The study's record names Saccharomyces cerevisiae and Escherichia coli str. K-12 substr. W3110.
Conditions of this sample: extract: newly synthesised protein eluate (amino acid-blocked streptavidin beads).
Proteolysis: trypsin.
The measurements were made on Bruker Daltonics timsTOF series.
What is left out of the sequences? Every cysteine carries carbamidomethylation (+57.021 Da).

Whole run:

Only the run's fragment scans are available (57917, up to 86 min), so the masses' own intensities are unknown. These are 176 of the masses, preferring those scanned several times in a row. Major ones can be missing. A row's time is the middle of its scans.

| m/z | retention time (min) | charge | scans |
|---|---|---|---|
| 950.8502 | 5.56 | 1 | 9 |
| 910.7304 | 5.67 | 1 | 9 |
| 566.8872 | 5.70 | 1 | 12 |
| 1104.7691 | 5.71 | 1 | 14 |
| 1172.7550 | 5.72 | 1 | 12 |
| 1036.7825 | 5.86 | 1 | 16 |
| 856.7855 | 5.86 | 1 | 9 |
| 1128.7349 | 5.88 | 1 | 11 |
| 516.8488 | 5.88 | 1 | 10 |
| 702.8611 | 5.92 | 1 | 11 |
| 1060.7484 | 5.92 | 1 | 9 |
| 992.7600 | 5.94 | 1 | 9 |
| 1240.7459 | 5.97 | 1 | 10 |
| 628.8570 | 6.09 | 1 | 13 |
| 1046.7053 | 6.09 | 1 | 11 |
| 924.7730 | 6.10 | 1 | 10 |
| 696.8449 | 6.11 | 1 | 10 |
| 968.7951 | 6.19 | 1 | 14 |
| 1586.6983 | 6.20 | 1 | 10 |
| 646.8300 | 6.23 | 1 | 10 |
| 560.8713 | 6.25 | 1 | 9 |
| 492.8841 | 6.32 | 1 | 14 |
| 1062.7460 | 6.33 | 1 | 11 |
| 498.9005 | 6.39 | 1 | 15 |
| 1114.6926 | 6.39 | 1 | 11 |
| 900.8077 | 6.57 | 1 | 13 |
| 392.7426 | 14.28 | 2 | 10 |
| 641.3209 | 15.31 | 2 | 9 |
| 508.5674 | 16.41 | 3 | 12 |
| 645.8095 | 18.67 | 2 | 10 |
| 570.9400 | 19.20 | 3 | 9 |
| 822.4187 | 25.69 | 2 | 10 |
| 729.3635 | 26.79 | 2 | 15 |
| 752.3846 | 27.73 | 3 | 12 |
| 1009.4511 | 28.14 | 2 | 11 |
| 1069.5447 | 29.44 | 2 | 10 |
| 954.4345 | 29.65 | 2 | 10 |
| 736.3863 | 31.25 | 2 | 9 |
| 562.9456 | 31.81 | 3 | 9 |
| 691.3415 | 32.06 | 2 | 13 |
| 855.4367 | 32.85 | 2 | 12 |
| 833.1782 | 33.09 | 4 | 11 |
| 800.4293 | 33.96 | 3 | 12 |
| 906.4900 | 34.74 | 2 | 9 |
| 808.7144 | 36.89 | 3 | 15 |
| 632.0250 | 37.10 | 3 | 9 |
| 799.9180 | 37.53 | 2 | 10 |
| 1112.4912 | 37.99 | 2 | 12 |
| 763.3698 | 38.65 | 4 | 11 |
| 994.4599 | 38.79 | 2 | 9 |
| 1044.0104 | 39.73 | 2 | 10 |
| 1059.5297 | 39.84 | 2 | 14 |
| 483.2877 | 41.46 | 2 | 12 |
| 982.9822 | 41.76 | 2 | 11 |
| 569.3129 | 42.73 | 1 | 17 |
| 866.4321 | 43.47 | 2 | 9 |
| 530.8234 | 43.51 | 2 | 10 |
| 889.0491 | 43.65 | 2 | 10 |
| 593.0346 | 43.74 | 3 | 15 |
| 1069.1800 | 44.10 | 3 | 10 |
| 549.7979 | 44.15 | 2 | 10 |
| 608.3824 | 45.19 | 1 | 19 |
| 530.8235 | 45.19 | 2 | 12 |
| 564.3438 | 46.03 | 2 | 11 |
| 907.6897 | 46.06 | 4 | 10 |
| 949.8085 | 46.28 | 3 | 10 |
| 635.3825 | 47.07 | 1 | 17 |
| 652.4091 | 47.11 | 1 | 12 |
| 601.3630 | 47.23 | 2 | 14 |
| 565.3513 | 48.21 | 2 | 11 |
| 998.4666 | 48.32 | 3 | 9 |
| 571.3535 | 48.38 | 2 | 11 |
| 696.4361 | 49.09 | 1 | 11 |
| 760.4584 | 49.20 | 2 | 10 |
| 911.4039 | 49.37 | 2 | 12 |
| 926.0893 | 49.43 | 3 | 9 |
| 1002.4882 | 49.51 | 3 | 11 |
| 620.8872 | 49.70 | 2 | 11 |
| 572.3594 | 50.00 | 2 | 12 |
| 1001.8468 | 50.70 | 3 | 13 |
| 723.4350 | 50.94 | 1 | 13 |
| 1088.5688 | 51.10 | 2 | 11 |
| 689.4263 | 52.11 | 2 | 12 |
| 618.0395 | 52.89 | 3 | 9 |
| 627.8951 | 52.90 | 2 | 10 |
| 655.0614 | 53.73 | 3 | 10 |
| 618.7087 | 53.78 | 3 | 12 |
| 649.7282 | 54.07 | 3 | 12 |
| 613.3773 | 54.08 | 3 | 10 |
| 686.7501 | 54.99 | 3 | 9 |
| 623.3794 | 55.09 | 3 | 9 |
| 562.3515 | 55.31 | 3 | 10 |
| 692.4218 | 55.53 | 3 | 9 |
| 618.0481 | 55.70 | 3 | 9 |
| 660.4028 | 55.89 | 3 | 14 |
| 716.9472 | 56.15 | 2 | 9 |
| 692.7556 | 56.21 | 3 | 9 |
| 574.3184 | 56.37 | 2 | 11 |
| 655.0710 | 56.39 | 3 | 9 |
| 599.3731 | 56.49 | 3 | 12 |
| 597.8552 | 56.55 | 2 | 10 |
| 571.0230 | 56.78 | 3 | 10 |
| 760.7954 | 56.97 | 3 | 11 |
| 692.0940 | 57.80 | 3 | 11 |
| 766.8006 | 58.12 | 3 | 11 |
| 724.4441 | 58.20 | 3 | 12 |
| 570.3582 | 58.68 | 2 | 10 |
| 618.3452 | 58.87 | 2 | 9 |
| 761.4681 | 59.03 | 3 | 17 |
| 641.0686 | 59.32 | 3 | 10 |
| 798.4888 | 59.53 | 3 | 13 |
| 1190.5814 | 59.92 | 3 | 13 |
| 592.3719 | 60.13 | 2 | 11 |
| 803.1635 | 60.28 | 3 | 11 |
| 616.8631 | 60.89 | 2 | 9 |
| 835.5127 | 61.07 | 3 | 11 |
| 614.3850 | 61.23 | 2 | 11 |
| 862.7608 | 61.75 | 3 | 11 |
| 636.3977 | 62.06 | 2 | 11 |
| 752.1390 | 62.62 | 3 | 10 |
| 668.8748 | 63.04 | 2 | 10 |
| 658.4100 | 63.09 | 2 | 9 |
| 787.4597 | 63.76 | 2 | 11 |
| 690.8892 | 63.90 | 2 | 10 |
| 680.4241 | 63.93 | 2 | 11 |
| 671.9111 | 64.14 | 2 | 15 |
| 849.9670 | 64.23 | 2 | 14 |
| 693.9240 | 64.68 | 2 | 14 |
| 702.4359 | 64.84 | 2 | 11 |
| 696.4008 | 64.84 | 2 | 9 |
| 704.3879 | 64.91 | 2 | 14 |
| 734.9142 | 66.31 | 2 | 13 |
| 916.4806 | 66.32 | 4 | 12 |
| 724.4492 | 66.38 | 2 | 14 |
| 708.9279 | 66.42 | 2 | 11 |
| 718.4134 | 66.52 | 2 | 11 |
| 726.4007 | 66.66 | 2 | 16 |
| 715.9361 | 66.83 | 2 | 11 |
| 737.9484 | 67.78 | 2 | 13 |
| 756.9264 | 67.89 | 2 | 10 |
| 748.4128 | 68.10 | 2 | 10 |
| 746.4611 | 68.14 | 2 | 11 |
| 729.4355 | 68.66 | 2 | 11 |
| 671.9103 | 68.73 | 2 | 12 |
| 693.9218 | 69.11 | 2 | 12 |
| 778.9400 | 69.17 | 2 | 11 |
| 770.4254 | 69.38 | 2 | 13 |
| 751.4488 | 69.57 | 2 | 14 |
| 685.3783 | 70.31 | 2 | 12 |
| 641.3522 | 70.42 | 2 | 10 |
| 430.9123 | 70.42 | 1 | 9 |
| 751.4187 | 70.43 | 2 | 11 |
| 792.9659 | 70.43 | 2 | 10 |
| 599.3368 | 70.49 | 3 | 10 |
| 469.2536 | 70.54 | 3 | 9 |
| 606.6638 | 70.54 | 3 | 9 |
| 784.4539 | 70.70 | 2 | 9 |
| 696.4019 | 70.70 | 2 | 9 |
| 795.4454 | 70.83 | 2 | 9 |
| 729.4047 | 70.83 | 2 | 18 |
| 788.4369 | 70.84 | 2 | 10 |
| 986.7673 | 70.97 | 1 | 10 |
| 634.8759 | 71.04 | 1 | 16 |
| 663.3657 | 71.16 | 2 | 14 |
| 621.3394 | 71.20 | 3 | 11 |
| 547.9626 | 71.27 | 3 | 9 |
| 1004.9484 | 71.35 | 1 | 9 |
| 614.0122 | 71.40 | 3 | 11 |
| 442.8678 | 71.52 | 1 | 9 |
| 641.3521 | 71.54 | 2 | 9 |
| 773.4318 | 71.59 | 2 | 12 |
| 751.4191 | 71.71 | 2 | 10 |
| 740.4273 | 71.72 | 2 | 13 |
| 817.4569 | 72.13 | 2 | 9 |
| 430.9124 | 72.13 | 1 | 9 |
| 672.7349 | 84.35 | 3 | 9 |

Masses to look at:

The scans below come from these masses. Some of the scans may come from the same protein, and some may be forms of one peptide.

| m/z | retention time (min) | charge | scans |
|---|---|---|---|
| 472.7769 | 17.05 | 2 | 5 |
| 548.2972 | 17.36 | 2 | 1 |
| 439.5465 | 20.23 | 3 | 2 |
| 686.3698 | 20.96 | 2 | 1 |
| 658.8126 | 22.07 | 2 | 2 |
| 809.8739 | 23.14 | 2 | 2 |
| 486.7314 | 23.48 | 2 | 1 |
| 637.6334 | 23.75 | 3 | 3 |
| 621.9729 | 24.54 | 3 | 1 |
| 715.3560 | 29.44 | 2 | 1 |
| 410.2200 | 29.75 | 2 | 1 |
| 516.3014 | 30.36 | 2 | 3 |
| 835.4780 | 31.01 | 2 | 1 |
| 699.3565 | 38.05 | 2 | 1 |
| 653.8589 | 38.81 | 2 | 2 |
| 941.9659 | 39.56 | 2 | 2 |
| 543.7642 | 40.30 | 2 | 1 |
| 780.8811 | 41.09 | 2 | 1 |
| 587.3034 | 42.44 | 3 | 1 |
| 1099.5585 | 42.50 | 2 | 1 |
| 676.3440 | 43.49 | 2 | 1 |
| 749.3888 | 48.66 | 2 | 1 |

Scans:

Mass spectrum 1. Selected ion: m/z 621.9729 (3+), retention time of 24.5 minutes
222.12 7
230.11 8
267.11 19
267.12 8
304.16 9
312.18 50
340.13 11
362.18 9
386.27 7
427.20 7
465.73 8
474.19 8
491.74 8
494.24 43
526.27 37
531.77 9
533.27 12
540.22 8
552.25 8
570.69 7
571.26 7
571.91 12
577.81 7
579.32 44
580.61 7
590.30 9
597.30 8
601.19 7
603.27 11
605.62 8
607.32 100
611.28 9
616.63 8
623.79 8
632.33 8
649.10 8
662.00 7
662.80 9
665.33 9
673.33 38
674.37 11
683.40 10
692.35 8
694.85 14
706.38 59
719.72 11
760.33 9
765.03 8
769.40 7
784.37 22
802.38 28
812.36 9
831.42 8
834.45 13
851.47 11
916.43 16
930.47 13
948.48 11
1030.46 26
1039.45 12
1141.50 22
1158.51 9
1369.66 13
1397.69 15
Best candidate: HELNIVQNNEFVDHR
Confidence: 0.99
Peak labels:
267.11  b2
304.16  b5²⁺
312.18  y2
362.18  b3-H2O
427.20  y3
494.24  b4
526.27  y4
531.77  b9²⁺
571.26  y9-NH3²⁺
579.32  a5
590.30  b5-NH3
607.32  b5
673.33  y5
706.38  b6
784.37  y6-H2O
802.38  y6
834.45  b7
916.43  y7
930.47  b8-H2O
948.48  b8
1030.46  y8
1141.50  y9-NH3
1158.51  y9

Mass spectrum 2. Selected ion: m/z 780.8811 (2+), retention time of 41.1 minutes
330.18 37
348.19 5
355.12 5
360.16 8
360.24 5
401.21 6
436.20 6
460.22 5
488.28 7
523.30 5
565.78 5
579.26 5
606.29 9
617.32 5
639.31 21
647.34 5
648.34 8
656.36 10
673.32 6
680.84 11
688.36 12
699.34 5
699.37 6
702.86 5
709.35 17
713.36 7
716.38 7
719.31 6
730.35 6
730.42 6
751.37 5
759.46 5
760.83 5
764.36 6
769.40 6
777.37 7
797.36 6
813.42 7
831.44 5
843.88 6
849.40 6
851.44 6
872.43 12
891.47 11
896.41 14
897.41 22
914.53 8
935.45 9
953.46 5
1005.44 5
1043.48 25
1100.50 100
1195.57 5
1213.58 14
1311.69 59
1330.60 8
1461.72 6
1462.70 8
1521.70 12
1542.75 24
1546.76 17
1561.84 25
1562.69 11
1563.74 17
Best candidate: VTFLGFDAATEARY
Confidence: 0.99
Peak labels:
330.18  b3-H2O
348.19  b3
639.31  y5
680.84  y12²⁺
764.36  y7-NH3
851.44  b8
896.41  y8
1043.48  y9
1100.50  y10
1195.57  y11-H2O
1213.58  y11
1461.72  y13

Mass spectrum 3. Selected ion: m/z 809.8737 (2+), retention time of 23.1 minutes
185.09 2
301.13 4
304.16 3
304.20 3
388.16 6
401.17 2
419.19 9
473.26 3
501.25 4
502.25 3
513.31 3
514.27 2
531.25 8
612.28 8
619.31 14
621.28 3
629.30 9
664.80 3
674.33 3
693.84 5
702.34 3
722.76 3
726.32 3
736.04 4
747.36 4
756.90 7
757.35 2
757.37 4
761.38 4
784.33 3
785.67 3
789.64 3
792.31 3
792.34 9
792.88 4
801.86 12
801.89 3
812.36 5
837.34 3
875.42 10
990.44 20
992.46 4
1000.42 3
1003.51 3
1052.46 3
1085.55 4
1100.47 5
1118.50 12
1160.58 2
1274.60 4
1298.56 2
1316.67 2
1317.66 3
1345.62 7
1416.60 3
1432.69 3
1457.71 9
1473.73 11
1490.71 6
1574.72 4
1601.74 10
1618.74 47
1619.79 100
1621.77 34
Best candidate: WSNLQDQQSIDER
Confidence: 0.99
Peak labels:
304.16  y2
388.16  b3
401.17  y3-H2O
419.19  y3
501.25  b4
514.27  y4-H2O
612.28  b5-NH3
619.31  y5
629.30  b5
664.80  y11-NH3²⁺
726.32  b6-H2O
747.36  y6
875.42  y7
990.44  y8
1118.50  y9
1298.56  b11-NH3
1345.62  y11
1432.69  y12
1618.74  precursor

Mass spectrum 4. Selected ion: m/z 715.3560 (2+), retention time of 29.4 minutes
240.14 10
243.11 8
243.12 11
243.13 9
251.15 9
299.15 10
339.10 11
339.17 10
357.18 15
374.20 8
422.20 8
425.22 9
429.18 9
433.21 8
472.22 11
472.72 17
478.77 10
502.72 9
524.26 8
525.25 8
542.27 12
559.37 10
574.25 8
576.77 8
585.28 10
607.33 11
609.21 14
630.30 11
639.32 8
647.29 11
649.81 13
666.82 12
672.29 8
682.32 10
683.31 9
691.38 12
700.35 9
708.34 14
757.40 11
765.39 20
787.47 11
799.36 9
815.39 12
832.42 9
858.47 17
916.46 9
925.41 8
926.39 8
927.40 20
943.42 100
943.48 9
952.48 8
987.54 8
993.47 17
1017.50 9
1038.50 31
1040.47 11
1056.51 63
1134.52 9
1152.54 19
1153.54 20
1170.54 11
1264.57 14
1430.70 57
Best candidate: QYHLSANEINQI
Confidence: 0.99
Peak labels:
243.11  internal-NQ
243.13  y2-NH3
251.15  internal-HL
357.18  y3-NH3
374.20  y3
429.18  b3
472.22  b8²⁺
524.26  b4-H2O
525.25  b4-NH3
542.27  b4
576.77  b10-H2O²⁺
649.81  b11²⁺
682.32  b6-H2O
683.31  b6-NH3
700.35  b6
925.41  b8-H2O
926.39  b8-NH3
943.42  b8
1038.50  b9-H2O
1056.51  b9
1152.54  b10-H2O
1153.54  b10-NH3
1170.54  b10

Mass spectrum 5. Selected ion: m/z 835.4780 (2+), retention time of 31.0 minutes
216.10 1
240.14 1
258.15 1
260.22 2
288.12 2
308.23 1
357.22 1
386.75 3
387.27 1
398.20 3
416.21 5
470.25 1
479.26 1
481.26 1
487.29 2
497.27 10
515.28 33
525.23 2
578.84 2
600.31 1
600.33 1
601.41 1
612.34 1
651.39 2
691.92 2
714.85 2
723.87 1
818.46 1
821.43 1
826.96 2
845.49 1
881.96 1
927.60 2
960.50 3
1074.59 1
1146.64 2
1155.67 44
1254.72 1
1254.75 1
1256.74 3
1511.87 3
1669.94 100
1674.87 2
Best candidate: GTEKVPSEQLTLLVR
Confidence: 0.99
Peak labels:
258.15  internal-EK
288.12  b3
387.27  y3
398.20  b4-H2O
416.21  b4
487.29  a5
497.27  b5-H2O
515.28  b5
601.41  y5
612.34  b6
691.92  y12²⁺
826.96  precursor-NH3²⁺
1155.67  y10
1254.75  y11
1511.87  y13
1669.94  precursor

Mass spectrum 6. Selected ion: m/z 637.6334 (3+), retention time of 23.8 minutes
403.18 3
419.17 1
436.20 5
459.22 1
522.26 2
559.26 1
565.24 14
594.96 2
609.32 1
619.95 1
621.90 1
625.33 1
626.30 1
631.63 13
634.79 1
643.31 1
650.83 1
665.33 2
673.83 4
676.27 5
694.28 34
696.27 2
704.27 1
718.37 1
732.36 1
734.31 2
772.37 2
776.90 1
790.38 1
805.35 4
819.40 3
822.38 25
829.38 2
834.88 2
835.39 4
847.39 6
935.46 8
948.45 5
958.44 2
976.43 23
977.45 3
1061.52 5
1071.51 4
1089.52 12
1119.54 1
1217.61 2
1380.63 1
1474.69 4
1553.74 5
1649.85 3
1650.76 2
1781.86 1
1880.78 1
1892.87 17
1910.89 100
Best candidate: ELDREFGELKEETCR
Confidence: 0.99
Peak labels:
403.18  y6-NH3²⁺
419.17  y3-NH3
436.20  y3
459.22  y7-H2O²⁺
565.24  y4
609.32  b10²⁺
626.30  y10-NH3²⁺
631.63  precursor-H2O³⁺
634.79  y10²⁺
643.31  b5
665.33  b11-NH3²⁺
673.83  b11²⁺
676.27  y5-H2O
694.28  y5
772.37  b6-H2O
790.38  b6
805.35  y6-NH3
819.40  a7
822.38  y6
829.38  b7-H2O
834.88  y13²⁺
835.39  y13²⁺+i
847.39  b7
935.46  y7
948.45  a8
958.44  b8-H2O
976.43  b8
1061.52  a9
1071.51  b9-H2O
1089.52  b9
1217.61  b10
1380.63  y11-NH3
1553.74  y12
1650.76  y13-H2O
1781.86  y14
1910.89  precursor

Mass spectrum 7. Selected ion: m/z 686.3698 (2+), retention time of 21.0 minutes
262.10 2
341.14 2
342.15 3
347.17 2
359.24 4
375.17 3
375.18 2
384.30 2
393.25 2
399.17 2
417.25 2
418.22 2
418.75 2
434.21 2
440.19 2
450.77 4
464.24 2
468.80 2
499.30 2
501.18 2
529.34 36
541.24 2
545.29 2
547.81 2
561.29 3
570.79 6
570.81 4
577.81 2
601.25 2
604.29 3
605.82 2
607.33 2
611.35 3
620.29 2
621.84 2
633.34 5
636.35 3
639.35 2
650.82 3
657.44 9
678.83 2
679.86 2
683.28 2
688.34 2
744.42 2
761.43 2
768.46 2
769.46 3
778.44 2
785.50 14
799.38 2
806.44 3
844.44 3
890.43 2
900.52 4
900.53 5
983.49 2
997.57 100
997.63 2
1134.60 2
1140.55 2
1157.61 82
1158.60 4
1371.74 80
Best candidate: TICPDQKGLIAR
Confidence: 0.99
Peak labels:
359.24  y3
375.17  b3
393.25  y7²⁺
450.77  y8²⁺
501.18  internal-CPDQ
529.34  y5
570.79  y10-NH3²⁺
639.35  internal-PDQKGL
657.44  y6
768.46  y7-NH3
785.50  y7
900.53  y8
997.57  y9
1157.61  y10
1371.74  precursor

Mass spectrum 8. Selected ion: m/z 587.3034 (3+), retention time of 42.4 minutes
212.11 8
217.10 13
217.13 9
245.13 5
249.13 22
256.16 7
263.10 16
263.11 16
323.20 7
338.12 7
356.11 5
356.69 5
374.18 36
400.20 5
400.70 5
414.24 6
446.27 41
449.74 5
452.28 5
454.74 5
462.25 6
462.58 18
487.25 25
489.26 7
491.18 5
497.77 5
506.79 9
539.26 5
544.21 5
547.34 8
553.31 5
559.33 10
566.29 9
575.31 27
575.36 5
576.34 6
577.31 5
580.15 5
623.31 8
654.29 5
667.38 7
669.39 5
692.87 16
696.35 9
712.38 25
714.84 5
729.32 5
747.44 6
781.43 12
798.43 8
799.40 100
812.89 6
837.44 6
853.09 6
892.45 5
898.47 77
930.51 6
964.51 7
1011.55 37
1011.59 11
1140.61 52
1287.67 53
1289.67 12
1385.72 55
Best candidate: FDIPFELVSHEGLTR
Confidence: 0.99
Peak labels:
217.13  internal-PF-CO
245.13  internal-PF
263.10  b2
356.69  y6²⁺
400.20  y7²⁺
446.27  y4
449.74  y8²⁺
462.25  y12³⁺
487.25  internal-IPFE
497.77  y9-NH3²⁺
575.31  y5
692.87  y12²⁺
712.38  y6
799.40  y7
898.47  y8
1011.55  y9
1140.61  y10
1287.67  y11

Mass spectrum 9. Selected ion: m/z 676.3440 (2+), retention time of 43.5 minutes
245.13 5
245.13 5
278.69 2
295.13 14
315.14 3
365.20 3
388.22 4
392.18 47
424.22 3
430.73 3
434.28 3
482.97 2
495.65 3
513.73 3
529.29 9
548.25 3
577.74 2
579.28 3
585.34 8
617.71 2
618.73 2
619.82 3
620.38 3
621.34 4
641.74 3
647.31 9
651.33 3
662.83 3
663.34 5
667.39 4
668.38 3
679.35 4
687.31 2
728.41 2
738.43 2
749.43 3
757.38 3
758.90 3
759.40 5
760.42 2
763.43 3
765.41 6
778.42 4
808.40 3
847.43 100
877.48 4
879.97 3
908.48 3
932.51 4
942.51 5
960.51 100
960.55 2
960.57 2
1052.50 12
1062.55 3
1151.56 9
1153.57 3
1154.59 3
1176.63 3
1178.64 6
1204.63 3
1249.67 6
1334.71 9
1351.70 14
Best candidate: SLVERFDIPFE
Confidence: 0.99
Peak labels:
245.13  internal-PF
295.13  y2
392.18  y3
424.22  b7²⁺
529.29  b9²⁺
548.25  internal-ERFD
585.34  b5
847.43  b7
932.51  a8
942.51  b8-H2O
960.51  b8
1052.50  y8
1151.56  y9
1204.63  b10

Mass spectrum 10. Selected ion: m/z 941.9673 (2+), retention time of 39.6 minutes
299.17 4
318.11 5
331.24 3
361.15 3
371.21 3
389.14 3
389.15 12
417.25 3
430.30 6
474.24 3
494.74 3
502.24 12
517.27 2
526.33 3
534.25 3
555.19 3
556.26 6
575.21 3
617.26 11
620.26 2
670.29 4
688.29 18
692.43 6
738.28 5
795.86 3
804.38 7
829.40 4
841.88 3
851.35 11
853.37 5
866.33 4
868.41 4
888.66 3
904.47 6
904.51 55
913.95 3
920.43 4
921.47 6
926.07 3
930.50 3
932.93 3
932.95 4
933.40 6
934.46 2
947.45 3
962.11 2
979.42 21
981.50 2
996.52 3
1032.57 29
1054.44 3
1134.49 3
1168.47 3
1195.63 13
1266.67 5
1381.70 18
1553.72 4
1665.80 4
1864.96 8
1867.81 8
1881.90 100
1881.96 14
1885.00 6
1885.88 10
Best candidate: MADAIDAYQPDYVVLAK
Confidence: 0.99
Peak labels:
318.11  b3
331.24  y3
361.15  a4
389.15  b4
430.30  y4
474.24  a5
502.24  b5
617.26  b6
670.29  b7-H2O
688.29  b7
692.43  y6
851.35  b8
904.51  y8
932.95  precursor-H2O²⁺
979.42  b9
1032.57  y9
1195.63  y10
1266.67  y11
1381.70  y12
1665.80  b15

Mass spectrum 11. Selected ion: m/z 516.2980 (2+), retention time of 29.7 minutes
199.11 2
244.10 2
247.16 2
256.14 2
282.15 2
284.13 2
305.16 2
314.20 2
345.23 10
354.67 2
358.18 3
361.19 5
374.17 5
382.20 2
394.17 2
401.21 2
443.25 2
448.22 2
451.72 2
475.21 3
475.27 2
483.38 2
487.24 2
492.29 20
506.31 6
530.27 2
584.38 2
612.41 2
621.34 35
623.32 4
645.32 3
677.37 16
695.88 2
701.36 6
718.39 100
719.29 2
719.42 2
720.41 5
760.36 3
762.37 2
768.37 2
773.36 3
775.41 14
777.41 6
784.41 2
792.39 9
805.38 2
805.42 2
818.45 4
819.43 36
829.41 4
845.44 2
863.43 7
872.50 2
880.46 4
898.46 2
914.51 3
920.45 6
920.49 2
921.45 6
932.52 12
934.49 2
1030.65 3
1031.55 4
Best candidate: VLTPEFVAR
Confidence: 0.99
Peak labels:
314.20  b3
345.23  y3
374.17  internal-PEF
401.21  y7-H2O²⁺
475.27  y4-NH3
492.29  y4
621.34  y5
701.36  y6-NH3
718.39  y6
819.43  y7
914.51  y8-H2O
932.52  y8

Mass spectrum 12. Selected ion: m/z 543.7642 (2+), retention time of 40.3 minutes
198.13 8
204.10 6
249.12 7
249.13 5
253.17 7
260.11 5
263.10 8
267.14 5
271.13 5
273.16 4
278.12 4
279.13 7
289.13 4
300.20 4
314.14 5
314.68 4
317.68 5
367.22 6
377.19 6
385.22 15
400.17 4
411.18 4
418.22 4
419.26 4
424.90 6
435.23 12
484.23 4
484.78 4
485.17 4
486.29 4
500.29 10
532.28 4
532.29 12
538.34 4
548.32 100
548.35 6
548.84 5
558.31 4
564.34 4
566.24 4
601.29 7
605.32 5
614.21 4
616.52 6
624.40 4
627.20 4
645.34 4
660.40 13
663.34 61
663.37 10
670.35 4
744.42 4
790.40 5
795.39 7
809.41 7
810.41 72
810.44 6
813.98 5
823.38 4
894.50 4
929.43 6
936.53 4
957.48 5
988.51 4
Best candidate: EFFDLRPY
Confidence: 0.99
Peak labels:
249.12  a2
263.10  internal-FD
279.13  y2
385.22  internal-DLR
435.23  y3
532.28  internal-FDLR
548.32  y4
663.34  y5
810.41  y6
957.48  y7

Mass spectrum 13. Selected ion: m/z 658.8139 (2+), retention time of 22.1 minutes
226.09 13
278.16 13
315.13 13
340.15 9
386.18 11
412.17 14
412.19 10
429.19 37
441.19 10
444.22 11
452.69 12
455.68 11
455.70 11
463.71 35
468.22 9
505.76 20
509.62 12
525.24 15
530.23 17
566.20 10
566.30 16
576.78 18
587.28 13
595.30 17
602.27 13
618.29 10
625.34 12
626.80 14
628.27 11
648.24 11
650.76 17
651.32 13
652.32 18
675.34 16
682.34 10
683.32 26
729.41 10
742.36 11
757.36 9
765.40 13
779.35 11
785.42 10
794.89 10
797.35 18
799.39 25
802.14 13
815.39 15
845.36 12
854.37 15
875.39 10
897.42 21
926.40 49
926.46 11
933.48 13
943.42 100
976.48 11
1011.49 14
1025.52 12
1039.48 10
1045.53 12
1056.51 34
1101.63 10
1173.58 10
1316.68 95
Relative to scan 4, this peptide measures about 113.08 Da lighter. The peaks in common include that scan's b3, b8 and b9.
Best candidate: QYHLSANEINQ
Confidence: 0.60
Peak labels:
315.13  internal-ANE
429.19  b3
463.71  b8-NH3²⁺
525.24  b4-NH3
576.78  b10-H2O²⁺
683.32  b6-NH3
797.35  b7-NH3
926.40  b8-NH3
943.42  b8
1025.52  y9
1039.48  b9-NH3
1056.51  b9

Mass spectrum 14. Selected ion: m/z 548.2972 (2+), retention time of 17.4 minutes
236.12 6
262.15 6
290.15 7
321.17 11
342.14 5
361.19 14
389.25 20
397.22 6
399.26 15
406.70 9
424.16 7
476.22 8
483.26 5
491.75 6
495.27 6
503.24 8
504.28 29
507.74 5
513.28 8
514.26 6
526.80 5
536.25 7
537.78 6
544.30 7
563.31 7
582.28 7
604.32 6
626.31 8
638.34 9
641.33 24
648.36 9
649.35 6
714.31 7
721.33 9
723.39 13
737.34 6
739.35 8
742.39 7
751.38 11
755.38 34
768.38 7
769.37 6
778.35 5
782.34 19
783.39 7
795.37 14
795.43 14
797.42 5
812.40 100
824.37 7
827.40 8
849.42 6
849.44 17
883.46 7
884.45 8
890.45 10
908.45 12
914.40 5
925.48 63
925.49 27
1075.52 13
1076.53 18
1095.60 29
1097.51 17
Best candidate: AVIGNHDTLR
Confidence: 0.99
Peak labels:
321.17  y5²⁺
389.25  y3
406.70  y7²⁺
504.28  y4
641.33  y5
755.38  y6
795.37  y7-NH3
812.40  y7
908.45  y8-NH3
925.49  y8

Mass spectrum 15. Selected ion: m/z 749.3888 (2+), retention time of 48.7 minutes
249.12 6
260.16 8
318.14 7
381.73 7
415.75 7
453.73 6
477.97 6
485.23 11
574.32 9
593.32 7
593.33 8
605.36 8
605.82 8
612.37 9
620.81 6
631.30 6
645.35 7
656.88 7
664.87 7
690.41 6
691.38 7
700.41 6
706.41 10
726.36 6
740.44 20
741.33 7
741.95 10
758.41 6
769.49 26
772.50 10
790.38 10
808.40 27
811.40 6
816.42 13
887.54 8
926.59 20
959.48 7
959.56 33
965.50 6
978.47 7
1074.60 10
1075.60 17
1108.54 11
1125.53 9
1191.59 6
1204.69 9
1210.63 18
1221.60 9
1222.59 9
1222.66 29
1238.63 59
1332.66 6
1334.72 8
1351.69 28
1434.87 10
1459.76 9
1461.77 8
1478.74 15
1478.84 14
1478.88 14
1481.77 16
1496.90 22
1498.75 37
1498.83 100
Best candidate: EFFDLRPYGLIQ
Confidence: 0.99
Peak labels:
249.12  a2
260.16  y2
318.14  internal-PYG
593.33  y5
790.38  b6-H2O
808.40  b6
959.56  y8
1074.60  y9
1125.53  b9
1210.63  a10
1221.60  b10-NH3
1238.63  b10
1351.69  b11

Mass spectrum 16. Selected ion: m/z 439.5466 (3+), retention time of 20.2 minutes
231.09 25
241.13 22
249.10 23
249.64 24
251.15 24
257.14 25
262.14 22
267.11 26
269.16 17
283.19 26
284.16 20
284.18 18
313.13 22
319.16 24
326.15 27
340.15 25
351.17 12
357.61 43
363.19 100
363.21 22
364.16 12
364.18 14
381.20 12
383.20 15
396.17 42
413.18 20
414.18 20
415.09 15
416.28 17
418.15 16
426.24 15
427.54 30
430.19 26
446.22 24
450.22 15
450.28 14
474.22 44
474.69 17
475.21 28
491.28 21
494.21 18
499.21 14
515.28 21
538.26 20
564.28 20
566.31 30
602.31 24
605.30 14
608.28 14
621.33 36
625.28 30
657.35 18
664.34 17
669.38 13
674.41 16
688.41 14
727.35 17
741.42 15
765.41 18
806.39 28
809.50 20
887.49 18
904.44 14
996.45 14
Best candidate: EHFPWEKTDK
Confidence: 0.99
Peak labels:
262.14  y2
267.11  b2
340.15  b5-H2O²⁺
363.19  y3
396.17  b3-H2O
413.18  internal-PWE
414.18  b3
474.22  internal-EKTD
491.28  y4
602.31  y5-H2O
806.39  y6

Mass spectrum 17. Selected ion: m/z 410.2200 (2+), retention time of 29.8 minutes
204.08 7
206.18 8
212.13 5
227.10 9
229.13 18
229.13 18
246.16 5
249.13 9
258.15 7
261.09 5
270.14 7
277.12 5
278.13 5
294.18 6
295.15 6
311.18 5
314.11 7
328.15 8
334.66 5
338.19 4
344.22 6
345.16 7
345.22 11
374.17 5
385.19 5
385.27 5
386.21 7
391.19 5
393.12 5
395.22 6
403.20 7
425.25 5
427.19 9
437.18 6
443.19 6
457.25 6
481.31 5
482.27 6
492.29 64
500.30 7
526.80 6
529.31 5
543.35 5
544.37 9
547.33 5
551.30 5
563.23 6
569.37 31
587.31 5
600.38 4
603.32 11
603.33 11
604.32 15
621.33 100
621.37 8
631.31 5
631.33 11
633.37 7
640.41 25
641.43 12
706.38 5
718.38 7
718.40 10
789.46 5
Against scan 11, the neutral mass is about 212.16 Da lighter. Shared peaks include that scan's y3, y4, y5 and y6.
Best candidate: TPEFVAR
Confidence: 0.95
Peak labels:
229.13  y2-NH3
246.16  y2
311.18  y5²⁺
328.15  b3
345.22  y3
492.29  y4
603.32  y5-H2O
621.33  y5
718.38  y6

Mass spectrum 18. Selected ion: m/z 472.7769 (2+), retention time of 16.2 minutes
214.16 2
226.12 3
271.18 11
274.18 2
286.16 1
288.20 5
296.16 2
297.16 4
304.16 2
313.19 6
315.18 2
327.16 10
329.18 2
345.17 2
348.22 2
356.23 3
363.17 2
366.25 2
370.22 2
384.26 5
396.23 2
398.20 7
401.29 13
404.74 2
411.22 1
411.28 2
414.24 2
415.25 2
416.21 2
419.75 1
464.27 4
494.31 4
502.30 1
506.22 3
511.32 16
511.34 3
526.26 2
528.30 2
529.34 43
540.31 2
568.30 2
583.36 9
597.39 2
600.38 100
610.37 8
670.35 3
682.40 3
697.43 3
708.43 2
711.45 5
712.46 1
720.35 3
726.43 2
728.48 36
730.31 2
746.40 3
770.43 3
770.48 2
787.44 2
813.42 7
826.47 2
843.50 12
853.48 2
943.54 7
Best candidate: TDKAQLLR
Confidence: 0.99
Peak labels:
271.18  y2-NH3
288.20  y2
313.19  internal-AQL
327.16  b3-H2O
329.18  b6²⁺
345.17  b3
356.23  y6-NH3²⁺
384.26  y3-NH3
398.20  b4-H2O
401.29  y3
416.21  b4
464.27  precursor-NH3²⁺
526.26  b5-H2O
529.34  y4
583.36  y5-NH3
600.38  y5
711.45  y6-NH3
728.48  y6
770.43  b7
826.47  y7-NH3
843.50  y7

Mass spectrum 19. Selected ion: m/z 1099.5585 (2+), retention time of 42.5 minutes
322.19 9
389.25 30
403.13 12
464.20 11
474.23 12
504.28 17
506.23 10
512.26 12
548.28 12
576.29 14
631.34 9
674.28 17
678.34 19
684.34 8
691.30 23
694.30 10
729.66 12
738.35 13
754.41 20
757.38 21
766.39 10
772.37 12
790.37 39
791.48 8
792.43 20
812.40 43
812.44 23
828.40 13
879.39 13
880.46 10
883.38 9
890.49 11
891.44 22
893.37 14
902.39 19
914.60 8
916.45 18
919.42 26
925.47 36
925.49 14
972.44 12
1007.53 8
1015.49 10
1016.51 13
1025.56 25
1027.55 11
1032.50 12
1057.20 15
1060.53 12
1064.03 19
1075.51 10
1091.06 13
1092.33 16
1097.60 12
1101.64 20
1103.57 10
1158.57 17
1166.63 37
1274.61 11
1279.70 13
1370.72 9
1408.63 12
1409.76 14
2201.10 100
Against scan 14, the neutral mass is about 1102.52 Da heavier. The peaks in common include that scan's y3, y4, y7 and y8.
Best candidate: ANYGGLDVEIAAVIGNHDTLR
Confidence: 0.99
Peak labels:
389.25  y3
504.28  y4
576.29  b6
631.34  y12-H2O²⁺
674.28  b7-NH3
691.30  b7
738.35  y6-NH3
754.41  y14²⁺
772.37  b8-H2O
790.37  b8
812.40  y7
902.39  b9-NH3
919.42  b9
925.49  y8
1007.53  y9-NH3
1015.49  b10-NH3
1032.50  b10
1064.03  y20²⁺
1091.06  precursor-NH3²⁺
1166.63  y11
1279.70  y12

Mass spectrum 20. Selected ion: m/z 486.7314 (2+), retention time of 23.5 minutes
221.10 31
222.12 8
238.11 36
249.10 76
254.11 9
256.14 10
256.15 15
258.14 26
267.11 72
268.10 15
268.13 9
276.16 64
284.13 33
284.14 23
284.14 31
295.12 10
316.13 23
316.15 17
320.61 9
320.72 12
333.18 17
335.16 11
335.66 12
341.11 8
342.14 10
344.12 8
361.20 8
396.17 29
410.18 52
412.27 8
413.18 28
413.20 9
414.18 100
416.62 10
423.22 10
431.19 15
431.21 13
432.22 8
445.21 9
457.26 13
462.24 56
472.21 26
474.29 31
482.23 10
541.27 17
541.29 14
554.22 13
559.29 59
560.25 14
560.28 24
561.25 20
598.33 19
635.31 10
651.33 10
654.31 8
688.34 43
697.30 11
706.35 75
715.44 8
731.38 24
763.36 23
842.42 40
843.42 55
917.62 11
Best candidate: EHFPWEK
Confidence: 0.95
Peak labels:
249.10  b2-H2O
258.14  y2-H2O
267.11  b2
276.16  y2
316.13  internal-WE
396.17  b3-H2O
413.18  internal-PWE
414.18  b3
431.21  internal-FPW
445.21  y3-NH3
462.24  y3
541.27  y4-H2O
559.29  y4
560.25  internal-FPWE
688.34  y5-H2O
697.30  b5
706.35  y5
843.42  y6

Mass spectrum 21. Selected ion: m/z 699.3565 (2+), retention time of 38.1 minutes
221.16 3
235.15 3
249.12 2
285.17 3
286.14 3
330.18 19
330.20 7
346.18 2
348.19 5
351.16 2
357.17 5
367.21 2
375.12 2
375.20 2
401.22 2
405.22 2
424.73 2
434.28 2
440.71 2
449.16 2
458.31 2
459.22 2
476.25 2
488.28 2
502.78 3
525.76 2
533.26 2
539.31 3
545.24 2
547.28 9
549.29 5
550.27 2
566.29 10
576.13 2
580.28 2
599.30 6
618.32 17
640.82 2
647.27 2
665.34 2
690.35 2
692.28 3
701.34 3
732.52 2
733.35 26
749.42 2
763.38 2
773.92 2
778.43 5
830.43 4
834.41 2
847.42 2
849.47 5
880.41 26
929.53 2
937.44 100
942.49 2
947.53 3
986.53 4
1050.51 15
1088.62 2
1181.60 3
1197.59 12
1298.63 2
Compared with scan 2, this peptide measures about 163.05 Da lighter. Shared peaks include scan 2's b3. Shifted by that mass, divided by the ion's charge: that scan's y8 to 733.35 (y7 here), y9 to 880.41 (y8 here), y10 to 937.44 (y9 here), y11 to 1050.51 (y10 here), y12²⁺ to 599.30 (y11²⁺ here).
Best candidate: VTFLGFDAATEAR
Confidence: 0.99
Peak labels:
249.12  internal-TF
330.18  b3-H2O
348.19  b3
375.20  y3
440.71  y8²⁺
459.22  y4-NH3
476.25  y4
525.76  y10²⁺
547.28  y5
599.30  y11²⁺
618.32  y6
640.82  y12-H2O²⁺
690.35  precursor-H2O²⁺
733.35  y7
880.41  y8
937.44  y9
1050.51  y10
1197.59  y11
1298.63  y12

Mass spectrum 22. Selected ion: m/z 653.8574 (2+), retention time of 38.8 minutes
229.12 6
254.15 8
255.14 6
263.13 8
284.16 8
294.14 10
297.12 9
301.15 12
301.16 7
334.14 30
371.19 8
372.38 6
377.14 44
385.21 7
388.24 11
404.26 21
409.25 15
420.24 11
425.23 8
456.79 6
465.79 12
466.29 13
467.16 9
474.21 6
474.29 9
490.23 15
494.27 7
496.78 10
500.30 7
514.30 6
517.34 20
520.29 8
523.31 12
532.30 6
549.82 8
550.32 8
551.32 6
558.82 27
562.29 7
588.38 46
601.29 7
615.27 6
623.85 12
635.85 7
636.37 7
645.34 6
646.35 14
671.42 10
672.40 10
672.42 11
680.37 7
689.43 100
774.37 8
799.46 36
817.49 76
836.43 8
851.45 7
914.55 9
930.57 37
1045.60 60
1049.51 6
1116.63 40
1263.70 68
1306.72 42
Best candidate: not identified

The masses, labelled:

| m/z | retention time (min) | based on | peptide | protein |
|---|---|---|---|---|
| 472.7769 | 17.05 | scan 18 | TDKAQLLR | metK |
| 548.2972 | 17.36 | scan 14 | AVIGNHDTLR | purU |
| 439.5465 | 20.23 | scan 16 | EHFPWEKTDK | metK |
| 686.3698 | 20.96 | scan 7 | TICPDQKGLIAR | purU |
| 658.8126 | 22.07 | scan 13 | QYHLSANEINQ (uncertain) | yfbU, if the peptide is right |
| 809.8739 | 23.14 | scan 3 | WSNLQDQQSIDER | yfbU |
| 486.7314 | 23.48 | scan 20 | EHFPWEK | metK |
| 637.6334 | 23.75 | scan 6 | ELDREFGELKEETCR | yfbU |
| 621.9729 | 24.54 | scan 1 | HELNIVQNNEFVDHR | purU |
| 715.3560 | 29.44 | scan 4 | QYHLSANEINQI | yfbU |
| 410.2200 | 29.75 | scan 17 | TPEFVAR | purU |
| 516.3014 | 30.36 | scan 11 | VLTPEFVAR | purU |
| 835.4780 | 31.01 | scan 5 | GTEKVPSEQLTLLVR | metK |
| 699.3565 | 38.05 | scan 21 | VTFLGFDAATEAR | yfbU |
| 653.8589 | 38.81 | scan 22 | unassigned | - |
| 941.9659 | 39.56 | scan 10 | MADAIDAYQPDYVVLAK | purU |
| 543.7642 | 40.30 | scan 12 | EFFDLRPY | metK |
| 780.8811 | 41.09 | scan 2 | VTFLGFDAATEARY | yfbU |
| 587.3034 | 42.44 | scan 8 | FDIPFELVSHEGLTR | purU |
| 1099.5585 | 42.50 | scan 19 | ANYGGLDVEIAAVIGNHDTLR | purU |
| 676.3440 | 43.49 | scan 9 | SLVERFDIPFE | purU |
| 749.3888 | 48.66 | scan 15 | EFFDLRPYGLIQ | metK |

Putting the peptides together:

- Scans 1, 7, 8, 9, 10, 11, 14, 17 and 19: 9 peptides of Formyltetrahydrofolate deformylase (purU, P37051). These scans cover residues 11-22, 30-44, 105-145, 152-168 and 172-180 of its 280 residues.
- Scans 2, 3, 4, 6 and 21: 5 peptides of UPF0304 protein YfbU (yfbU, Q8XCV1). These scans cover residues 46-60, 76-88, 90-103 and 150-161 of its 164 residues. Scan 13 may belong here too.
- Scans 5, 12, 15, 16, 18 and 20: 6 peptides of S-adenosylmethionine synthase (metK, P0A819). These scans cover residues 317-343 and 364-378 of its 384 residues.